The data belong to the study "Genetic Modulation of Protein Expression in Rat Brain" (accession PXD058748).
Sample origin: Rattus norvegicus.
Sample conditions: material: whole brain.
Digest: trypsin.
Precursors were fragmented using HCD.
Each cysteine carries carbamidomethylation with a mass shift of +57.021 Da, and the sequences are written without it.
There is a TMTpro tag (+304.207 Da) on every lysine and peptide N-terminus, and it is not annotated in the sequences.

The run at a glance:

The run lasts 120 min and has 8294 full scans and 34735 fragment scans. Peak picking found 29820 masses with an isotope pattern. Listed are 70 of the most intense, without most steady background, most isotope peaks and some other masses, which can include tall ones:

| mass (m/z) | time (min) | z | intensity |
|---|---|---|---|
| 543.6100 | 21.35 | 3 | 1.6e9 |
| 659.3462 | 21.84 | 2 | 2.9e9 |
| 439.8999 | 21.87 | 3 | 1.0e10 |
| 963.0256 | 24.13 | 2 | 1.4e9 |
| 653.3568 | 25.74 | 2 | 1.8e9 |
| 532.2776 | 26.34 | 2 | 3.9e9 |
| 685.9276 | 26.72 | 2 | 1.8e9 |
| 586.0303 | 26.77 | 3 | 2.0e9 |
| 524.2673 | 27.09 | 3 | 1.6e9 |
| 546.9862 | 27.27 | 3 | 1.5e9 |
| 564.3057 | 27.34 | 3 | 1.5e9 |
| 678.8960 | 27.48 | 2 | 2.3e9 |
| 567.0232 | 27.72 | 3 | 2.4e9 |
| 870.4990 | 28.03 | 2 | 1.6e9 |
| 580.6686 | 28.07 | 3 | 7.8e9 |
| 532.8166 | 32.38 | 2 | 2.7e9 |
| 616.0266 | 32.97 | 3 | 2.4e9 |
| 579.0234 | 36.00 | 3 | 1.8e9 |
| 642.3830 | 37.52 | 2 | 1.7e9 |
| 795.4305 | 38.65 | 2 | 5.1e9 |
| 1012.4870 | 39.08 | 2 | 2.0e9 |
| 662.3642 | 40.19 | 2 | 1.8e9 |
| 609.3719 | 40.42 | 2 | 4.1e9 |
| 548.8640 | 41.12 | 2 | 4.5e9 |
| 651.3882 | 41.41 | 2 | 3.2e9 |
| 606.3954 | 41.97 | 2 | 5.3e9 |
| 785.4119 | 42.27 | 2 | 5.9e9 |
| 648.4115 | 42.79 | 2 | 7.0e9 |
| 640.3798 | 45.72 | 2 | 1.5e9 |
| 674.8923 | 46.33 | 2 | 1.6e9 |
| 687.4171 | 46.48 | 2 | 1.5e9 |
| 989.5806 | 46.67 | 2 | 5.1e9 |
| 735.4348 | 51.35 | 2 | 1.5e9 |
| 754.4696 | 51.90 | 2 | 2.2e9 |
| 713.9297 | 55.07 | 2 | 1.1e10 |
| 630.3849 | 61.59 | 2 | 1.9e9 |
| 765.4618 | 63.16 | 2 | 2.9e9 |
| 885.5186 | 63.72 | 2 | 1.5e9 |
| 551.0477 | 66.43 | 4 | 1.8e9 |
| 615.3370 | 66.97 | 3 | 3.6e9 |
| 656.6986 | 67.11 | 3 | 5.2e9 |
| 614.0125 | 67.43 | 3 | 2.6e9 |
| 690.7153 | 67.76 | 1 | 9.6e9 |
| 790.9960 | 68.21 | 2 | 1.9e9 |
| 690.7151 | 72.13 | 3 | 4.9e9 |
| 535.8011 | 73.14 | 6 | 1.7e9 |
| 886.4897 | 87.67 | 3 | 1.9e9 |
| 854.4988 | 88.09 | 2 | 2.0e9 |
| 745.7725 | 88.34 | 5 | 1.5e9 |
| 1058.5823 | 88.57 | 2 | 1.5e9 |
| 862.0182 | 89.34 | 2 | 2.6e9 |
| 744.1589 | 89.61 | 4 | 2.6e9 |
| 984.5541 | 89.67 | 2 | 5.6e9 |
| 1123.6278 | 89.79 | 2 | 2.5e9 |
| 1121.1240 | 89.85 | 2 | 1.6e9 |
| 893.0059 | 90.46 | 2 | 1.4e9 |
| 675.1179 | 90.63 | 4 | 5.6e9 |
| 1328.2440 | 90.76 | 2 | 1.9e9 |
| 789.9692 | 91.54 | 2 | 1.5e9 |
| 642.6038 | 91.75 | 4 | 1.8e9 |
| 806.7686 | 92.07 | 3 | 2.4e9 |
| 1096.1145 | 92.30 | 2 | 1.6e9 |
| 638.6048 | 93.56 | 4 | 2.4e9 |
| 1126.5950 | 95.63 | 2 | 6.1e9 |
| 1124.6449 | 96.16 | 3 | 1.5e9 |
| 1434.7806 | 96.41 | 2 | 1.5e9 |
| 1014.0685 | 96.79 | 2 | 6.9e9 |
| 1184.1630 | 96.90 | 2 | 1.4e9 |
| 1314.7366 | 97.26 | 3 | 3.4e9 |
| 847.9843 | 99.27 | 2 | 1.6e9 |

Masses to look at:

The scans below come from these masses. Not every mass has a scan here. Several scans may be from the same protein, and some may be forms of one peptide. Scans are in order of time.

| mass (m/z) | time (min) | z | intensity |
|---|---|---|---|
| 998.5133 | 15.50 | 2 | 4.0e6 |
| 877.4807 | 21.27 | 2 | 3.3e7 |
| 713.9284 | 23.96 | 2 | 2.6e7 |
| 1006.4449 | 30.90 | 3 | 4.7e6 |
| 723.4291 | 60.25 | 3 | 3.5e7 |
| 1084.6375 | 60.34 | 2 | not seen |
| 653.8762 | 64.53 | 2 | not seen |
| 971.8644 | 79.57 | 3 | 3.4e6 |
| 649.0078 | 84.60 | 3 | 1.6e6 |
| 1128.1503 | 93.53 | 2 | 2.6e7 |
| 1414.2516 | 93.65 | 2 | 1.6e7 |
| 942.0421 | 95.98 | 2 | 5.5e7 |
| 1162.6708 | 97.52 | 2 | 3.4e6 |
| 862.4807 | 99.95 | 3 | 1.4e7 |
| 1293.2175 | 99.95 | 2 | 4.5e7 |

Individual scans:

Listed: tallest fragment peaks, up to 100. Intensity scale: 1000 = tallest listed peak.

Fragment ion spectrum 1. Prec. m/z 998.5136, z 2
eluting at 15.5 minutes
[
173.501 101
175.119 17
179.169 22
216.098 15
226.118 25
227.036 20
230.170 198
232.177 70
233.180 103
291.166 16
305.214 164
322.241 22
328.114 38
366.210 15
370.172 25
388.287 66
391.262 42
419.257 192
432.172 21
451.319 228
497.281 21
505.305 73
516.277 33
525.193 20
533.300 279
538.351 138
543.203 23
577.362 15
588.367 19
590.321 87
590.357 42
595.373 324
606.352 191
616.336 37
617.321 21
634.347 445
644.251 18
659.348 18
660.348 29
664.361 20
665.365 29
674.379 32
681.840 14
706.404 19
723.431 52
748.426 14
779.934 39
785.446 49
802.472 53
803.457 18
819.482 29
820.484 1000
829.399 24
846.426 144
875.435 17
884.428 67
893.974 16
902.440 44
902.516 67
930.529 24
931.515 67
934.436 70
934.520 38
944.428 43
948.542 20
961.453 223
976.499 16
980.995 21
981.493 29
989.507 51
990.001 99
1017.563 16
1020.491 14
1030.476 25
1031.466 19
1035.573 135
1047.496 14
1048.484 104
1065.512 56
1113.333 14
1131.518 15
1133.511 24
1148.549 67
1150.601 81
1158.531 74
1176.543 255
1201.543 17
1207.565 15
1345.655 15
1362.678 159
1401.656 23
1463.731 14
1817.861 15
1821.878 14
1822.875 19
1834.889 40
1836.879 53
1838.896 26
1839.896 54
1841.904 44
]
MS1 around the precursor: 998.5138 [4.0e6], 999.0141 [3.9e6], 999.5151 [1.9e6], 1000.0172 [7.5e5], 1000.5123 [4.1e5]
Proposed peptide: NNTPDDSQPQGSK [99%]
Source protein: GPRIN family member 3 (Gprin3, A0ABK0LZG4)
Fragment assignments:
int(NT) 216.098
int(QP) 226.118
cleaved tag 305.214
int(PDD) 328.114
int(PQGS) 370.172
a1 391.262
b1 419.257
y1 451.319
a2 505.305
b2-NH3 516.277
b2 533.300
y2 538.351
int(PDDSQ) 543.203
y3-H2O 577.362
y3 595.373
a3 606.352
b3-H2O 616.336
b3-NH3 617.321
b3 634.347
y10++ 681.840
y4-NH3 706.404
y4 723.431
y5-H2O 802.472
y5-NH3 803.457
y5 820.484
b5-NH3 829.399
b5 846.426
y6-H2O 930.529
y6-NH3 931.515
b6-NH3 944.428
y6 948.542
b6 961.453
precursor-H2O++ 989.507
precursor-NH3++ 990.001
y7-H2O 1017.563
a7 1020.491
b7-H2O 1030.476
b7-NH3 1031.466
y7 1035.573
b7 1048.484
a8 1148.549
y8 1150.601
b8-H2O 1158.531
b8 1176.543
y10-NH3 1345.655
y10 1362.678
b10 1401.656
y11 1463.731

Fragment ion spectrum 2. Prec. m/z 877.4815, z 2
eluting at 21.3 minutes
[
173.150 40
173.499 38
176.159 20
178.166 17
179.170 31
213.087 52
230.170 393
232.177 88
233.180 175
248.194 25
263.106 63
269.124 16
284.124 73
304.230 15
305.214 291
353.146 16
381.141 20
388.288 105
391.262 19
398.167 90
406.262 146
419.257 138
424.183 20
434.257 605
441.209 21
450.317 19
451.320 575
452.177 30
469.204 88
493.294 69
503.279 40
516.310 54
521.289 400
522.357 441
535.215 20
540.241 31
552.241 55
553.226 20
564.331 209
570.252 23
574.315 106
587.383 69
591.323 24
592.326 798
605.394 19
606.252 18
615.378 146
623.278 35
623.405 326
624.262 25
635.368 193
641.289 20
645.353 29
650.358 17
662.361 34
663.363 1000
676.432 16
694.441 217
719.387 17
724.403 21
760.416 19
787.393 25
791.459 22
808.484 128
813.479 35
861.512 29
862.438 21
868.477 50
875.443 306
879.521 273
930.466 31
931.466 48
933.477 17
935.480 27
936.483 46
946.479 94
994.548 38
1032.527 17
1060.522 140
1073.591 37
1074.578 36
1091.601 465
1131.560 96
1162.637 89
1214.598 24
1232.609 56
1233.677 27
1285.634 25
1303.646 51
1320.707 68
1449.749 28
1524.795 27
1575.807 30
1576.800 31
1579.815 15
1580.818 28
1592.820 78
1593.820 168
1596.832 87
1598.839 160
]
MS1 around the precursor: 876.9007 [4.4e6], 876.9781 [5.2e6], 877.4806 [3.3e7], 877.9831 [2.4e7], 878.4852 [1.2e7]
Proposed peptide: ESAAPDANATAK [99%]
Source protein: GPRIN family member 3 (Gprin3, A0ABK0LZG4)
Fragment assignments:
int(PD) 213.087
int(APD) 284.124
cleaved tag 305.214
int(PDAN) 398.167
a1 406.262
b1 434.257
y1 451.320
int(PDANA) 469.204
a2 493.294
b2-H2O 503.279
b2 521.289
y2 522.357
a3 564.331
int(PDANAT) 570.252
b3-H2O 574.315
b3 592.326
y3-H2O 605.394
y3 623.405
a4 635.368
b4-H2O 645.353
b4 663.363
y4-H2O 676.432
y4 694.441
b5 760.416
y5-NH3 791.459
y5 808.484
y6-H2O 861.512
precursor-H2O++ 868.477
b6 875.443
y6 879.521
b7 946.479
y7 994.548
a8 1032.527
b8 1060.522
y8-H2O 1073.591
y8-NH3 1074.578
y8 1091.601
b9 1131.560
y9 1162.637
b10-H2O 1214.598
b10 1232.609
y10 1233.677
b11-H2O 1285.634
b11 1303.646
y11 1320.707

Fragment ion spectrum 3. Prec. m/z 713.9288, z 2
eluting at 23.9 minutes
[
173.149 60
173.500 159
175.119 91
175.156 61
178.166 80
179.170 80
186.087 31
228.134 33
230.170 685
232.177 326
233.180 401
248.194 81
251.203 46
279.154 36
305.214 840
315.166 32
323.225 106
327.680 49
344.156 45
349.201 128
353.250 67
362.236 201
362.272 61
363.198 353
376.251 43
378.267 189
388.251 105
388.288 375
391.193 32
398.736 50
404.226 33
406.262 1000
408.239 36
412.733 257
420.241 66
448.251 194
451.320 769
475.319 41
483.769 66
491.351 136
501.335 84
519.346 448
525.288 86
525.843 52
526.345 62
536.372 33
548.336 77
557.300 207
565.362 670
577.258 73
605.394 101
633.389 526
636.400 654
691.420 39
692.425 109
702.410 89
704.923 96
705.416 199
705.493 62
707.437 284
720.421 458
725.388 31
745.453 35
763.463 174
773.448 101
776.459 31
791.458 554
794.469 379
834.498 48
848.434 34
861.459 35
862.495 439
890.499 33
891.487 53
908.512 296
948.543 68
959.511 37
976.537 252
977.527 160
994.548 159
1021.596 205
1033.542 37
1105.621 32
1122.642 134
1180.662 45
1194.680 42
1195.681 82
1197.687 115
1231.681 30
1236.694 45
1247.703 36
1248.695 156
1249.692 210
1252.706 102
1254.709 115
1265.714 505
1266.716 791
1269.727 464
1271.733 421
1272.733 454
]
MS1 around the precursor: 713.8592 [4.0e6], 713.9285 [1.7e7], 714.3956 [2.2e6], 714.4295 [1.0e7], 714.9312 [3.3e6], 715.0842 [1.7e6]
Proposed peptide: TLNSAANK [99%]
Source protein: Protein RUFY3 (Rufy3, Q5FVJ0)
Fragment assignments:
int(AN) 186.087
int(LN) 228.134
cleaved tag 305.214
int(LNS) 315.166
int(NSAA) 344.156
a1 378.267
b1 406.262
y1 451.320
a2 491.351
b2-H2O 501.335
b2 519.346
y2-NH3 548.336
y2 565.362
a3 605.394
b3 633.389
y3 636.400
a4 692.425
b4-H2O 702.410
precursor-H2O++ 704.923
precursor-NH3++ 705.416
y4 707.437
b4 720.421
a5 763.463
b5-H2O 773.448
y5-H2O 776.459
b5 791.458
y5 794.469
a6 834.498
b6 862.495
y6-H2O 890.499
y6-NH3 891.487
y6 908.512
a7 948.543
b7-NH3 959.511
b7 976.537
y7 1021.596

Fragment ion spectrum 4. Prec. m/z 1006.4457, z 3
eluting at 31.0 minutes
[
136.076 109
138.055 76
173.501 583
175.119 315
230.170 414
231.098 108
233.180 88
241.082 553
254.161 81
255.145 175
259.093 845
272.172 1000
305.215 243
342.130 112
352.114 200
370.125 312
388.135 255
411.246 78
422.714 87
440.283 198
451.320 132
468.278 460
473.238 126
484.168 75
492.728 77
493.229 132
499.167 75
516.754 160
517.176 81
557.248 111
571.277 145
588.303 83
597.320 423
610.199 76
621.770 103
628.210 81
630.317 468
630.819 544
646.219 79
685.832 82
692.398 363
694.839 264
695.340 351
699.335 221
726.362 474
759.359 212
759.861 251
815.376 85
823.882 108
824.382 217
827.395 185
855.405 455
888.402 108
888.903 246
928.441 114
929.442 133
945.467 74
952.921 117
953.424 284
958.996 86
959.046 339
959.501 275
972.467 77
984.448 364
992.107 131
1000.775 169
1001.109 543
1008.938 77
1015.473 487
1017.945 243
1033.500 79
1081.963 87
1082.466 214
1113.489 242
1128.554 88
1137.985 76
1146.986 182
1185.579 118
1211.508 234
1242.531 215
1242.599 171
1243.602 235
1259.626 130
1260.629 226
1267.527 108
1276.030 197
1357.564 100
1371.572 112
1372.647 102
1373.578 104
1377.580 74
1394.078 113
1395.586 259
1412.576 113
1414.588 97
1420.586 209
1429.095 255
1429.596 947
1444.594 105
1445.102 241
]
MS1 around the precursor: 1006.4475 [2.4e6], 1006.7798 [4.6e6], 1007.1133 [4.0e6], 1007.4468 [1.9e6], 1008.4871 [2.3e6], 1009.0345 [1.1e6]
Proposed peptide: YEEEEEEEEEEGGISTQQCRPR [99%]
Source protein: Prickle planar cell polarity protein 2 (Prickle2, A0ABK0LLG8)
Fragment assignments:
imm(Y) 136.076
y1 175.119
int(EE-CO) 231.098
int(EE-H2O) 241.082
y2-H2O 254.161
y2-NH3 255.145
int(EE) 259.093
y2 272.172
cleaved tag 305.215
int(EEE-H2O) 370.125
int(EEE) 388.135
y3-NH3 411.246
y6++ 422.714
a1 440.283
b1 468.278
y7++ 473.238
y8++ 516.754
int(EEEE) 517.176
y4-NH3 571.277
y4 588.303
b2 597.320
y11++ 630.317
y11++ iso1 630.819
y12-H2O++ 685.832
y12++ 694.839
y12++ iso1 695.340
y5-NH3 699.335
b3 726.362
y13++ 759.359
y13++ iso1 759.861
y14++ 823.882
y6-NH3 827.395
b4 855.405
y15++ 888.402
y7-NH3 928.441
y7-NH3 iso1 929.442
y7 945.467
y16++ 952.921
b5 984.448
precursor-NH3+++ 1000.775
precursor-NH3+++ iso1 1001.109
y17-NH3++ 1008.938
y8-NH3 1015.473
y18++ 1081.963
y18++ iso1 1082.466
b6 1113.489
y9-NH3 1128.554
y10-NH3 1185.579
b7 1242.531
y11-NH3 1242.599
y11-NH3 iso1 1243.602
y11 1259.626
b8 1371.572
b20++ 1373.578

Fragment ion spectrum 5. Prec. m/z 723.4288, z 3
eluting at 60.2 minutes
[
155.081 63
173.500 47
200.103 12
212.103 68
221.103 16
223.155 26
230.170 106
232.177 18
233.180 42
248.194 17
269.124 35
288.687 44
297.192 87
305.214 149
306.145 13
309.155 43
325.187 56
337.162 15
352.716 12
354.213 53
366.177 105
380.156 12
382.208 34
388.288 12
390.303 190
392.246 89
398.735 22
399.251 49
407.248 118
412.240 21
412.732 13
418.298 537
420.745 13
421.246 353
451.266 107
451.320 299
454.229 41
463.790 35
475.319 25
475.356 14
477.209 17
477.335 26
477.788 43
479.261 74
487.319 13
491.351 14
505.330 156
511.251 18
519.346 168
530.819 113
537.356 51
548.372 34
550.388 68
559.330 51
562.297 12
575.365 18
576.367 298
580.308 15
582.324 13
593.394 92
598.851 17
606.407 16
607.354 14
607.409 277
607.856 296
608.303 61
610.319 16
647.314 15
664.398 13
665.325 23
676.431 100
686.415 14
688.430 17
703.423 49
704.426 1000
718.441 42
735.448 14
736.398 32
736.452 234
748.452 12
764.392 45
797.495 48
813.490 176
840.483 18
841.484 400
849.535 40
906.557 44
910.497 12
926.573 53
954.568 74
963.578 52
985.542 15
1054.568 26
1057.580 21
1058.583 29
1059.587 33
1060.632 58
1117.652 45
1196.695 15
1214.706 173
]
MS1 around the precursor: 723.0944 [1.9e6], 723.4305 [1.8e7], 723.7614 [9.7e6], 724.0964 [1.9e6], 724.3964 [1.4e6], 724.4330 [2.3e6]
Proposed peptide: SLAQHIPGPGGIEGVK [99%]
Source protein: Syntaxin-binding protein 5 (Stxbp5, Q9WU70)
Fragment assignments:
int(PG) 155.081
int(AQ) 200.103
int(GPG) 212.103
int(GPGG) 269.124
cleaved tag 305.214
int(PGPG) 309.155
int(PGGI) 325.187
int(AQH) 337.162
int(PGPGG) 366.177
b1 392.246
b5-H2O++ 412.240
b5-NH3++ 412.732
b5++ 421.246
y1 451.320
int(PGGIE) 454.229
a2 477.335
b6++ 477.788
int(PGPGGI) 479.261
b2-H2O 487.319
b2 505.330
int(PGGIEG) 511.251
y8++ 530.819
a3 548.372
y2 550.388
y9++ 559.330
b3 576.367
y10-H2O++ 598.851
y3 607.409
y10++ 607.856
y11++ 664.398
a4 676.431
b4-H2O 686.415
b4 704.426
y4-H2O 718.441
y4 736.452
a5 813.490
b5 841.484
y5 849.535
y6 906.557
a6 926.573
b6 954.568
y7 963.578
y8 1060.632
y9 1117.652
y10-H2O 1196.695
y10 1214.706

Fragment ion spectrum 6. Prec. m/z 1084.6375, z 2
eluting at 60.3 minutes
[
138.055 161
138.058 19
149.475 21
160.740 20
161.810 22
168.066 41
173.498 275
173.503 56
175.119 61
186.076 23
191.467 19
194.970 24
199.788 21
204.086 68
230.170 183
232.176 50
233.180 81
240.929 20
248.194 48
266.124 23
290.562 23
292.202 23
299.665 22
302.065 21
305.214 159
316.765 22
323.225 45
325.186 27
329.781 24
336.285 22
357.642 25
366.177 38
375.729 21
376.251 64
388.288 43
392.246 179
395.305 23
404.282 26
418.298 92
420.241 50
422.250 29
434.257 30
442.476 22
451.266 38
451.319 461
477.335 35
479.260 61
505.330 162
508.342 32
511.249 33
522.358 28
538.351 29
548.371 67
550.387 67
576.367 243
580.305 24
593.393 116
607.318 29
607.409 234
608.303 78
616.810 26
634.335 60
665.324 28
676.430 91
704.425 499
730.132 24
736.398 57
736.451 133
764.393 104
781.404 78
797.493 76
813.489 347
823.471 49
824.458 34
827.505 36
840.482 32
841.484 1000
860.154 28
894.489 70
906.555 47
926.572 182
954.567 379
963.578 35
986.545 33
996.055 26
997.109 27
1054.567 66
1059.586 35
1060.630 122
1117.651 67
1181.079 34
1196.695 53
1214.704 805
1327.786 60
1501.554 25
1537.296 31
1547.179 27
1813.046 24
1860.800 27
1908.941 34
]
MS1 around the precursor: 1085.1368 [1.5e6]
Same neutral mass as scan 5, in a different charge state and at about the same time. Recurring here: that scan's y2, y3, y4, y6, y7, y8, y9 and y10.
Proposed peptide: SLAQHIPGPGGIEGVK [99%]
Source protein: Syntaxin-binding protein 5 (Stxbp5, Q9WU70)
Fragment assignments:
int(QH) 266.124
cleaved tag 305.214
int(PGGI) 325.186
int(PGPGG) 366.177
b1 392.246
y1 451.319
a2 477.335
int(PGPGGI) 479.260
b2 505.330
int(PGGIEG) 511.249
a3 548.371
y2 550.387
b3 576.367
y3 607.409
a4 676.430
b4 704.425
y4 736.451
a5 813.489
b5-H2O 823.471
b5-NH3 824.458
b5 841.484
y6 906.555
a6 926.572
b6 954.567
y7 963.578
y8 1060.630
y9 1117.651
y10-H2O 1196.695
y10 1214.704
y11 1327.786

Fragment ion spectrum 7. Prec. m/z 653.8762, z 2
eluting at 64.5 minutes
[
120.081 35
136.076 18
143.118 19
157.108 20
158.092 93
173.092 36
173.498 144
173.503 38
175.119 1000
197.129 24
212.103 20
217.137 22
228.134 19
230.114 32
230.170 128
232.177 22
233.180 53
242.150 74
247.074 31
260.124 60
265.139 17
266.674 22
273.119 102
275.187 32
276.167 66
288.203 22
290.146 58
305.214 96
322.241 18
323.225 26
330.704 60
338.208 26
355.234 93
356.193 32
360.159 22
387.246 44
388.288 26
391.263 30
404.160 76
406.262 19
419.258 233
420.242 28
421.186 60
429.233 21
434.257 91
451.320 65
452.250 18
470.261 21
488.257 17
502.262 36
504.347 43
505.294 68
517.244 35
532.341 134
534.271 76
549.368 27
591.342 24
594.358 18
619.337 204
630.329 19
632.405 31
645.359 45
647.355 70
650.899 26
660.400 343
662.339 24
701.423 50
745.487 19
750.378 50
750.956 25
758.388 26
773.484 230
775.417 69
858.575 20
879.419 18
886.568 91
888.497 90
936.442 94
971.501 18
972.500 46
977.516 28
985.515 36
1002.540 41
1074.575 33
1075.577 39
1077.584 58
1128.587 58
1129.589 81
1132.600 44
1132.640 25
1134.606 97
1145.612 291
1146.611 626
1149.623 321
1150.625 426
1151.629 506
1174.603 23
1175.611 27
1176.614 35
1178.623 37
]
Proposed peptide: NLQLLMDR [99%]
Source protein: Eukaryotic translation initiation factor 3 subunit H (Eif3h, Q6P9U8)
Fragment assignments:
y1-H2O 157.108
y1-NH3 158.092
y1 175.119
y2-NH3 273.119
y2 290.146
cleaved tag 305.214
int(LQL) 355.234
int(LMD) 360.159
a1 391.263
y3-NH3 404.160
b1 419.258
y3 421.186
a2 504.347
y4-NH3 517.244
b2 532.341
y4 534.271
y5-NH3 630.329
a3 632.405
precursor-NH3++ 645.359
y5 647.355
b3 660.400
a4 745.487
y6-NH3 758.388
b4 773.484
y6 775.417
a5 858.575
b5 886.568
y7 888.497
b7 1132.640

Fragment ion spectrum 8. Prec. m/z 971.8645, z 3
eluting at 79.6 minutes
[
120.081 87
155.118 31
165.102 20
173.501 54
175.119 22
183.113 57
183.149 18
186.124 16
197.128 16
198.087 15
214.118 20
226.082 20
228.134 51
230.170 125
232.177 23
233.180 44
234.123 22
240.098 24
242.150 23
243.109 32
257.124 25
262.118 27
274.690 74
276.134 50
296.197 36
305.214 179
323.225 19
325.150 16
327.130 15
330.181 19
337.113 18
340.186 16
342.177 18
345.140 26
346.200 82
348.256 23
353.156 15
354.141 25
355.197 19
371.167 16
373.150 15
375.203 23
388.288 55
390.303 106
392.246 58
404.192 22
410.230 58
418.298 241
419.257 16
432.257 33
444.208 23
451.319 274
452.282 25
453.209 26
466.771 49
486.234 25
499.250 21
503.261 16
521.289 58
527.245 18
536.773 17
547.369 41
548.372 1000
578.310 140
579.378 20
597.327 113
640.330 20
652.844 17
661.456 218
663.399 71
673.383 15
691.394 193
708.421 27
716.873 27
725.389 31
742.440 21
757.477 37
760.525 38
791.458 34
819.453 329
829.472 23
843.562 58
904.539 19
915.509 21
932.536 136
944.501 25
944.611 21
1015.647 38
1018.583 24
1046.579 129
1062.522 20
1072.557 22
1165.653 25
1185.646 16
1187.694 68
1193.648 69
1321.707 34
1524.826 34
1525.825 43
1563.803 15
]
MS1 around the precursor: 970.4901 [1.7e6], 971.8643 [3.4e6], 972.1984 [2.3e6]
Proposed peptide: SEGLQLNFQQNVGDAM[Oxidation]TVLPK [90%]
Source protein: Ubiquitin carboxyl-terminal hydrolase MINDY-1 (Mindy1, Q5BJQ2)
Fragment assignments:
imm(F) 120.081
int(NV-CO) 186.124
int(NV) 214.118
int(LN) 228.134
int(NF-CO) 234.123
int(LQ) 242.150
int(QN) 243.109
int(QQ) 257.124
int(NF) 262.118
y2++ 274.690
int(FQ) 276.134
cleaved tag 305.214
int(QNV) 342.177
int(QQN) 371.167
int(LNF) 375.203
b1 392.246
int(FQQ) 404.192
y1 451.319
int(QLNF) 503.261
b2 521.289
y2 548.372
b3 578.310
y3 661.456
a4 663.399
b4-H2O 673.383
b4 691.394
y4 760.525
a5 791.458
b5 819.453
y5-H2O 843.562
a6 904.539
b6-NH3 915.509
b6 932.536
y6-CH4SO 944.611
y7-CH4SO 1015.647
a7 1018.583
b7 1046.579
a8 1165.653
y9-CH4SO 1187.694
b8 1193.648
b9 1321.707
b11 1563.803

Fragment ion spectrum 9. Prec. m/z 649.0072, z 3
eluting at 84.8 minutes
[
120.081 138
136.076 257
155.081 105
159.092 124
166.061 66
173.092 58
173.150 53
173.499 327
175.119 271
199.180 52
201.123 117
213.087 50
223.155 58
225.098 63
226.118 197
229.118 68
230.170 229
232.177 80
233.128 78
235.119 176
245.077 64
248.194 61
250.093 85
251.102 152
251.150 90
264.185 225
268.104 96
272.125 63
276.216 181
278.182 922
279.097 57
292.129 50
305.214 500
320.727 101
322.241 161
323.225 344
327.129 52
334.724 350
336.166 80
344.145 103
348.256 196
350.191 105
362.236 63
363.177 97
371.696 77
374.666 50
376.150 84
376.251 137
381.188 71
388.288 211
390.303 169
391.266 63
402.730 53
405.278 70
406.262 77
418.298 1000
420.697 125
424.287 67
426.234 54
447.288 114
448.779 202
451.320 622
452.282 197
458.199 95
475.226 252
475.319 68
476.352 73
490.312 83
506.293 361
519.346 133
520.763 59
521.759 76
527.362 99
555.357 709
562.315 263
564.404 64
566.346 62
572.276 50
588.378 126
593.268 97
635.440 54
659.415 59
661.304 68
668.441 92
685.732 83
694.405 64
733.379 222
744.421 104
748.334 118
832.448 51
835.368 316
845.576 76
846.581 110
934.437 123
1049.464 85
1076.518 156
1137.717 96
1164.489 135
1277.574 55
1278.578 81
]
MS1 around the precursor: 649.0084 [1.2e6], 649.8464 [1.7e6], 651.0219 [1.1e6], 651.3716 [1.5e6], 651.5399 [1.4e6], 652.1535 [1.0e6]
Proposed peptide: LHLLDDVSSWGAGDR [99%]
Source protein: hyaluronoglucosaminidase (Cemip2, A0A0G2JZA7)
Fragment assignments:
imm(W) 159.092
y1 175.119
b2++ 278.182
cleaved tag 305.214
b3++ 334.724
int(LDD) 344.145
a1 390.303
b4++ 391.266
b1 418.298
b5++ 448.779
y5-NH3 458.199
y5 475.226
b6++ 506.293
a2 527.362
b2 555.357
y6 661.304
b3 668.441
y7 748.334
y8 835.368
y9 934.437
y10 1049.464
y11 1164.489
y12 1277.574
y12 iso1 1278.578

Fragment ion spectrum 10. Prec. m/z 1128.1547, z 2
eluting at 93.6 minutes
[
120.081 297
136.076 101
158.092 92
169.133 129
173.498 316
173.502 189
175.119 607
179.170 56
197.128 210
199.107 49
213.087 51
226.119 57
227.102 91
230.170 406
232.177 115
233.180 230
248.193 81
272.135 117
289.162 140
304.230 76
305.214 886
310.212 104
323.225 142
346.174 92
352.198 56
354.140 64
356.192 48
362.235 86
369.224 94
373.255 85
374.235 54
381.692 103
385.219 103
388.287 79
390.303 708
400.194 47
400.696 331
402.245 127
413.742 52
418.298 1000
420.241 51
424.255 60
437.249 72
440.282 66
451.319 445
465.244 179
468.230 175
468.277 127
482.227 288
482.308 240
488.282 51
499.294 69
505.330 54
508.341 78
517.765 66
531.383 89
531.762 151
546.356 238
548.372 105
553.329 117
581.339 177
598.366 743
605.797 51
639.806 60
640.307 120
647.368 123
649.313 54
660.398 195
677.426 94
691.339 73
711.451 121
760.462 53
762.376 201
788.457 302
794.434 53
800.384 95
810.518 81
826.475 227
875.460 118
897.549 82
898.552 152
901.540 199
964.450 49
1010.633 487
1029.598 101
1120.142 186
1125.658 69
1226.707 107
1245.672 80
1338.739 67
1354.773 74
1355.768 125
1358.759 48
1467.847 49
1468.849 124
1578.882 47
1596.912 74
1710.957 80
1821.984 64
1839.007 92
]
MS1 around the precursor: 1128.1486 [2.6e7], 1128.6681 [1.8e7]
Proposed peptide: IQNQLQTDLSVIPVINR [99%]
Source protein: Aminopeptidase N (Anpep, P15684)
Fragment assignments:
y1-NH3 158.092
y1 175.119
y2-NH3 272.135
y2 289.162
cleaved tag 305.214
int(VIP) 310.212
int(NQL) 356.192
y3-NH3 385.219
a1 390.303
y3 402.245
b1 418.298
int(PVIN) 424.255
b2 546.356
y5-NH3 581.339
y5 598.366
b3 660.398
y6 711.451
a4 760.462
b4 788.457
y7 810.518
y8 897.549
b5 901.540
y9 1010.633
b6 1029.598
y10 1125.658
y11 1226.707
b8 1245.672
y12 1354.773
b9 1358.759
y13 1467.847
y14-NH3 1578.882

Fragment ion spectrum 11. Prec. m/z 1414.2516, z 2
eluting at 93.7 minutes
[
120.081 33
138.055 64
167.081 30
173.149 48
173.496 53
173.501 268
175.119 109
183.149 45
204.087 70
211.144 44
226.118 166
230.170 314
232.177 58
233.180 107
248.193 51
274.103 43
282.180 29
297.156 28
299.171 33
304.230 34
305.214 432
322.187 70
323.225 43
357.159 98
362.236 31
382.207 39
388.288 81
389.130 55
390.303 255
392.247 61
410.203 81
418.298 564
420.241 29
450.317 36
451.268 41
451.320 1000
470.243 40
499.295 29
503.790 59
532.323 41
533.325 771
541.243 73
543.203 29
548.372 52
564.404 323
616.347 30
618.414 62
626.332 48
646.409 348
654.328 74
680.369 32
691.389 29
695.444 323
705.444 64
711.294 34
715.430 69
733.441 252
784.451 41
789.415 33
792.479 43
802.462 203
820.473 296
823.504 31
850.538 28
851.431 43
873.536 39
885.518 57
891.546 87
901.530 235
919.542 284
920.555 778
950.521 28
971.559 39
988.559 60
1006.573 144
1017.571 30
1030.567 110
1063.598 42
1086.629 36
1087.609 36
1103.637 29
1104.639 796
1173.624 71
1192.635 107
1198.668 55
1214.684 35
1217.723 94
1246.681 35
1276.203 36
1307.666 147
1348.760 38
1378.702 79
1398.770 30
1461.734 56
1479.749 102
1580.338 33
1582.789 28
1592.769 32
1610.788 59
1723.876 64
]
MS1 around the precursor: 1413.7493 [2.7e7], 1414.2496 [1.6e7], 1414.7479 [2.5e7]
Proposed peptide: LDLSSVSGEDATMLPSPQMLK [99%]
Source protein: Phosphoinositide phospholipase C (Plch2, A0A8I6GLE1)
Fragment assignments:
int(LP-CO) 183.149
int(LP) 211.144
int(PQ) 226.118
int(SGE) 274.103
cleaved tag 305.214
int(PQM) 357.159
int(SGED) 389.130
a1 390.303
int(PSPQ) 410.203
b1 418.298
y1 451.320
int(PQML) 470.243
b2 533.325
int(PSPQM) 541.243
y2 564.404
a3 618.414
b3 646.409
int(PSPQML) 654.328
y3 695.444
a4 705.444
b4-H2O 715.430
b4 733.441
a5 792.479
b5-H2O 802.462
b5 820.473
y4 823.504
a6 891.546
b6-H2O 901.530
b6 919.542
y5 920.555
b7-H2O 988.559
b7 1006.573
b8 1063.598
y7-H2O 1086.629
y7-NH3 1087.609
y7 1104.639
b9 1192.635
y8 1217.723
b10 1307.666
y9 1348.760
b11 1378.702
b12-H2O 1461.734
b12 1479.749
a13 1582.789
b13-H2O 1592.769
b13 1610.788
b14 1723.876

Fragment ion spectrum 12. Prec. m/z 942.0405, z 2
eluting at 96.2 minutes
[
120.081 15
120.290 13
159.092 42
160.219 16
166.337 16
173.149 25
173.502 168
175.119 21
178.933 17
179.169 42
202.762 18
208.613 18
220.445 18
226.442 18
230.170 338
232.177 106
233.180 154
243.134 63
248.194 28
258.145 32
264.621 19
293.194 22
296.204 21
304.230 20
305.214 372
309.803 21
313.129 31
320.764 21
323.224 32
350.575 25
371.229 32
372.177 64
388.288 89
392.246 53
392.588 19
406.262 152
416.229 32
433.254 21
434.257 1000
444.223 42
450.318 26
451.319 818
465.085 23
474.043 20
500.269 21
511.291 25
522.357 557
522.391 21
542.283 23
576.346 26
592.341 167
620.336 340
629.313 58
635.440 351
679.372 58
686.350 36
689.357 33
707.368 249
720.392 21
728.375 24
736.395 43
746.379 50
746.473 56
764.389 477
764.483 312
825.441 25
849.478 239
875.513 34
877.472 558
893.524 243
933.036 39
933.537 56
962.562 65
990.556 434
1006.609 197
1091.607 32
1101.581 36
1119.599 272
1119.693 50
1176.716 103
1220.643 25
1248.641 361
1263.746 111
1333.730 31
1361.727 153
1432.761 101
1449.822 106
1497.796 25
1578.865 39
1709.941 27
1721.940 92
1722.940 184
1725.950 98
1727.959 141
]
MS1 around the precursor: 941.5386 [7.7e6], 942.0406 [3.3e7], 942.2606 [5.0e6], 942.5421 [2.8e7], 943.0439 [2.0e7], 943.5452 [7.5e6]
Proposed peptide: EWSGLLEELAK [99%]
Source protein: ATP-dependent 6-phosphofructokinase, platelet type (Pfkp, P47860)
Fragment assignments:
imm(W) 159.092
int(LE) 243.134
int(SGL) 258.145
cleaved tag 305.214
int(SGLL) 371.229
int(LEE) 372.177
a1 406.262
b1 434.257
int(WSGL) 444.223
y1 451.319
y2 522.357
a2 592.341
b2 620.336
y3 635.440
a3 679.372
b3-H2O 689.357
b3 707.368
a4 736.395
b4-H2O 746.379
y4-H2O 746.473
b4 764.389
y4 764.483
a5 849.478
y5-H2O 875.513
b5 877.472
y5 893.524
precursor-H2O++ 933.036
precursor-H2O++ iso1 933.537
a6 962.562
b6 990.556
y6 1006.609
a7 1091.607
b7-H2O 1101.581
b7 1119.599
y7 1119.693
y8 1176.716
a8 1220.643
b8 1248.641
y9 1263.746
a9 1333.730
b9 1361.727
b10 1432.761
y10 1449.822

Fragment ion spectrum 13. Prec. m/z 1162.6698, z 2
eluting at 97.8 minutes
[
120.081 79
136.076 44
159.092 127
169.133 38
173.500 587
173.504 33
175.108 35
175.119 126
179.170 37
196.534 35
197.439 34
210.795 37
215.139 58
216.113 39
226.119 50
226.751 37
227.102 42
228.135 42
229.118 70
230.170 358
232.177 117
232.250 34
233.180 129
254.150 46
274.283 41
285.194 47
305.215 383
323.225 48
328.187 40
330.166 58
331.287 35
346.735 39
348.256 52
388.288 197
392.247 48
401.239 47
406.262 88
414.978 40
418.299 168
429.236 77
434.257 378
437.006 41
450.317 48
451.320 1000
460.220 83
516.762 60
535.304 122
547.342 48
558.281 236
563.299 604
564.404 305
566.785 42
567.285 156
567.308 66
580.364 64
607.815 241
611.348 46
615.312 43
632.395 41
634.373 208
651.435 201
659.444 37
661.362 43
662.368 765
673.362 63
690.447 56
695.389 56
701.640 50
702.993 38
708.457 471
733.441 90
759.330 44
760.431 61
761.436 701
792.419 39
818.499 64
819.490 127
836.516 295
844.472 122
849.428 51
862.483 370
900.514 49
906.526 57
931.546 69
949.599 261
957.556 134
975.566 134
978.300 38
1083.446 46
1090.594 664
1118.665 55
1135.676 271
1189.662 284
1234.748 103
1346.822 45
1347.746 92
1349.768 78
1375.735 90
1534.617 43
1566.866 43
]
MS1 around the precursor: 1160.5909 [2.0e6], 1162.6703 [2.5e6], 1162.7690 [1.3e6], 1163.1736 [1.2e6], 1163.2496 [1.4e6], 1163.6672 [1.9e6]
Proposed peptide: EEVVTIDVWLQGSLK [99%]
Source protein: Glutathione S-transferase P (Gstp1, P04906)
Fragment assignments:
imm(W) 159.092
int(TI) 215.139
int(EV) 229.118
cleaved tag 305.215
int(EVV) 328.187
int(TID) 330.166
a1 406.262
int(EVVT) 429.236
b1 434.257
y1 451.320
a2 535.304
b2 563.299
y2 564.404
a3 634.373
y3 651.435
b3 662.368
y4-H2O 690.447
y4 708.457
a4 733.441
b4 761.436
y5-H2O 818.499
y5-NH3 819.490
y5 836.516
b5-H2O 844.472
b5 862.483
y6 949.599
b6-H2O 957.556
b6 975.566
b7 1090.594
y7 1135.676
b8 1189.662
y8 1234.748
a9 1347.746
y9 1349.768
b9 1375.735

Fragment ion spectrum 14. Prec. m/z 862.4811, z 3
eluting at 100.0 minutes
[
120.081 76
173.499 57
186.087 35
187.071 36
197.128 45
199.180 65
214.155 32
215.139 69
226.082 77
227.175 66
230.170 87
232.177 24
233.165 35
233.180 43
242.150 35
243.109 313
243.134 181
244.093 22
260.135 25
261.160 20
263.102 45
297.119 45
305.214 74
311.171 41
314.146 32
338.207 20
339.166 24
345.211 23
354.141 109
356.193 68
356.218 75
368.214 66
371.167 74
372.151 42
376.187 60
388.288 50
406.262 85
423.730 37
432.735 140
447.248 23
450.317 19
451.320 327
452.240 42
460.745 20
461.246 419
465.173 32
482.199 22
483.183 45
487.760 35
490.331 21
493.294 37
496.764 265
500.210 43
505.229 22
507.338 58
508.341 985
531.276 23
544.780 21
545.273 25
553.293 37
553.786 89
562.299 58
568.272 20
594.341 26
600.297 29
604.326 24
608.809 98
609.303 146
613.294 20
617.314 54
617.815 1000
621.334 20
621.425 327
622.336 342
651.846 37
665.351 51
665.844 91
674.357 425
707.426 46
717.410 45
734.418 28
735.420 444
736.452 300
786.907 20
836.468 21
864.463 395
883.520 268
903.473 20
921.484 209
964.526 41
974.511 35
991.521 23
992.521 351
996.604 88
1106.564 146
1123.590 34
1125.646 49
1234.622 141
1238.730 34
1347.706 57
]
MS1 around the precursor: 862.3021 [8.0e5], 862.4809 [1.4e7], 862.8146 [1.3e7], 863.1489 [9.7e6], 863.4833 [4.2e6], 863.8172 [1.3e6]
Proposed peptide: TSEIEGANQLLELFDLGK [99%]
Source protein: Magnesium-dependent phosphatase 1 (Mdp1, D4A4U3)
Fragment assignments:
imm(F) 120.081
int(AN) 186.087
int(EG) 187.071
int(LL-CO) 199.180
int(QL-CO) 214.155
int(EI-CO) 215.139
int(LL) 227.175
int(LF-CO) 233.165
int(QL) 242.150
int(NQ) 243.109
int(EI) 243.134
int(LF) 261.160
int(FD) 263.102
cleaved tag 305.214
int(ANQ) 314.146
int(LLE-H2O) 338.207
int(NQL) 356.193
int(LLE) 356.218
int(GANQ) 371.167
int(EGAN) 372.151
int(LFD) 376.187
b1 406.262
y1 451.320
y2-H2O 490.331
b2 493.294
int(ELFD) 505.229
y2 508.341
a3 594.341
b3-H2O 604.326
y3 621.425
b3 622.336
a4 707.426
b4-H2O 717.410
b4 735.420
y4 736.452
a5 836.468
b5 864.463
y5 883.520
b6-H2O 903.473
b6 921.484
a7 964.526
b7-H2O 974.511
b7 992.521
y6 996.604
b8 1106.564
y7 1125.646
b9 1234.622
y8 1238.730
b10 1347.706

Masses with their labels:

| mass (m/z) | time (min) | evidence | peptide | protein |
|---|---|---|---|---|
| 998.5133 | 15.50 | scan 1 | NNTPDDSQPQGSK | Gprin3 |
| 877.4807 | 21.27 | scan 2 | ESAAPDANATAK | Gprin3 |
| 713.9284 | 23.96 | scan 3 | TLNSAANK | Rufy3 |
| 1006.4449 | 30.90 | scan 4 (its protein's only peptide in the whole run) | YEEEEEEEEEEGGISTQQCRPR | Prickle2 (rests on one peptide) |
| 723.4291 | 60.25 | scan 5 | SLAQHIPGPGGIEGVK | Stxbp5 |
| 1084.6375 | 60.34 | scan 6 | SLAQHIPGPGGIEGVK | Stxbp5 |
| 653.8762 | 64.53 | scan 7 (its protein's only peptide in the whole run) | NLQLLMDR | Eif3h (rests on one peptide) |
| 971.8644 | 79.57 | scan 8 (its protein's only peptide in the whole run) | SEGLQLNFQQNVGDAM[Oxidation]TVLPK | Mindy1 (rests on one peptide) |
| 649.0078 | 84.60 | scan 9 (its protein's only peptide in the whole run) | LHLLDDVSSWGAGDR | Cemip2 (rests on one peptide) |
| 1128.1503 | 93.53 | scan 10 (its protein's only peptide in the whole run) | IQNQLQTDLSVIPVINR | Anpep (rests on one peptide) |
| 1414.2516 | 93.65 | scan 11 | LDLSSVSGEDATMLPSPQMLK | Plch2 |
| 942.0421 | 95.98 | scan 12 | EWSGLLEELAK | Pfkp |
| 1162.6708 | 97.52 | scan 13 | EEVVTIDVWLQGSLK | Gstp1 |
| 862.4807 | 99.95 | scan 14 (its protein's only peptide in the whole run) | TSEIEGANQLLELFDLGK | Mdp1 (rests on one peptide) |
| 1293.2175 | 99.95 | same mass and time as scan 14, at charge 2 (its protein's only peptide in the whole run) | TSEIEGANQLLELFDLGK | Mdp1 (rests on one peptide) |

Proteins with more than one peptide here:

- Scans 1 and 2: 2 peptides of GPRIN family member 3 (Gprin3, A0ABK0LZG4). These scans cover residues 142-166 of its 812 residues.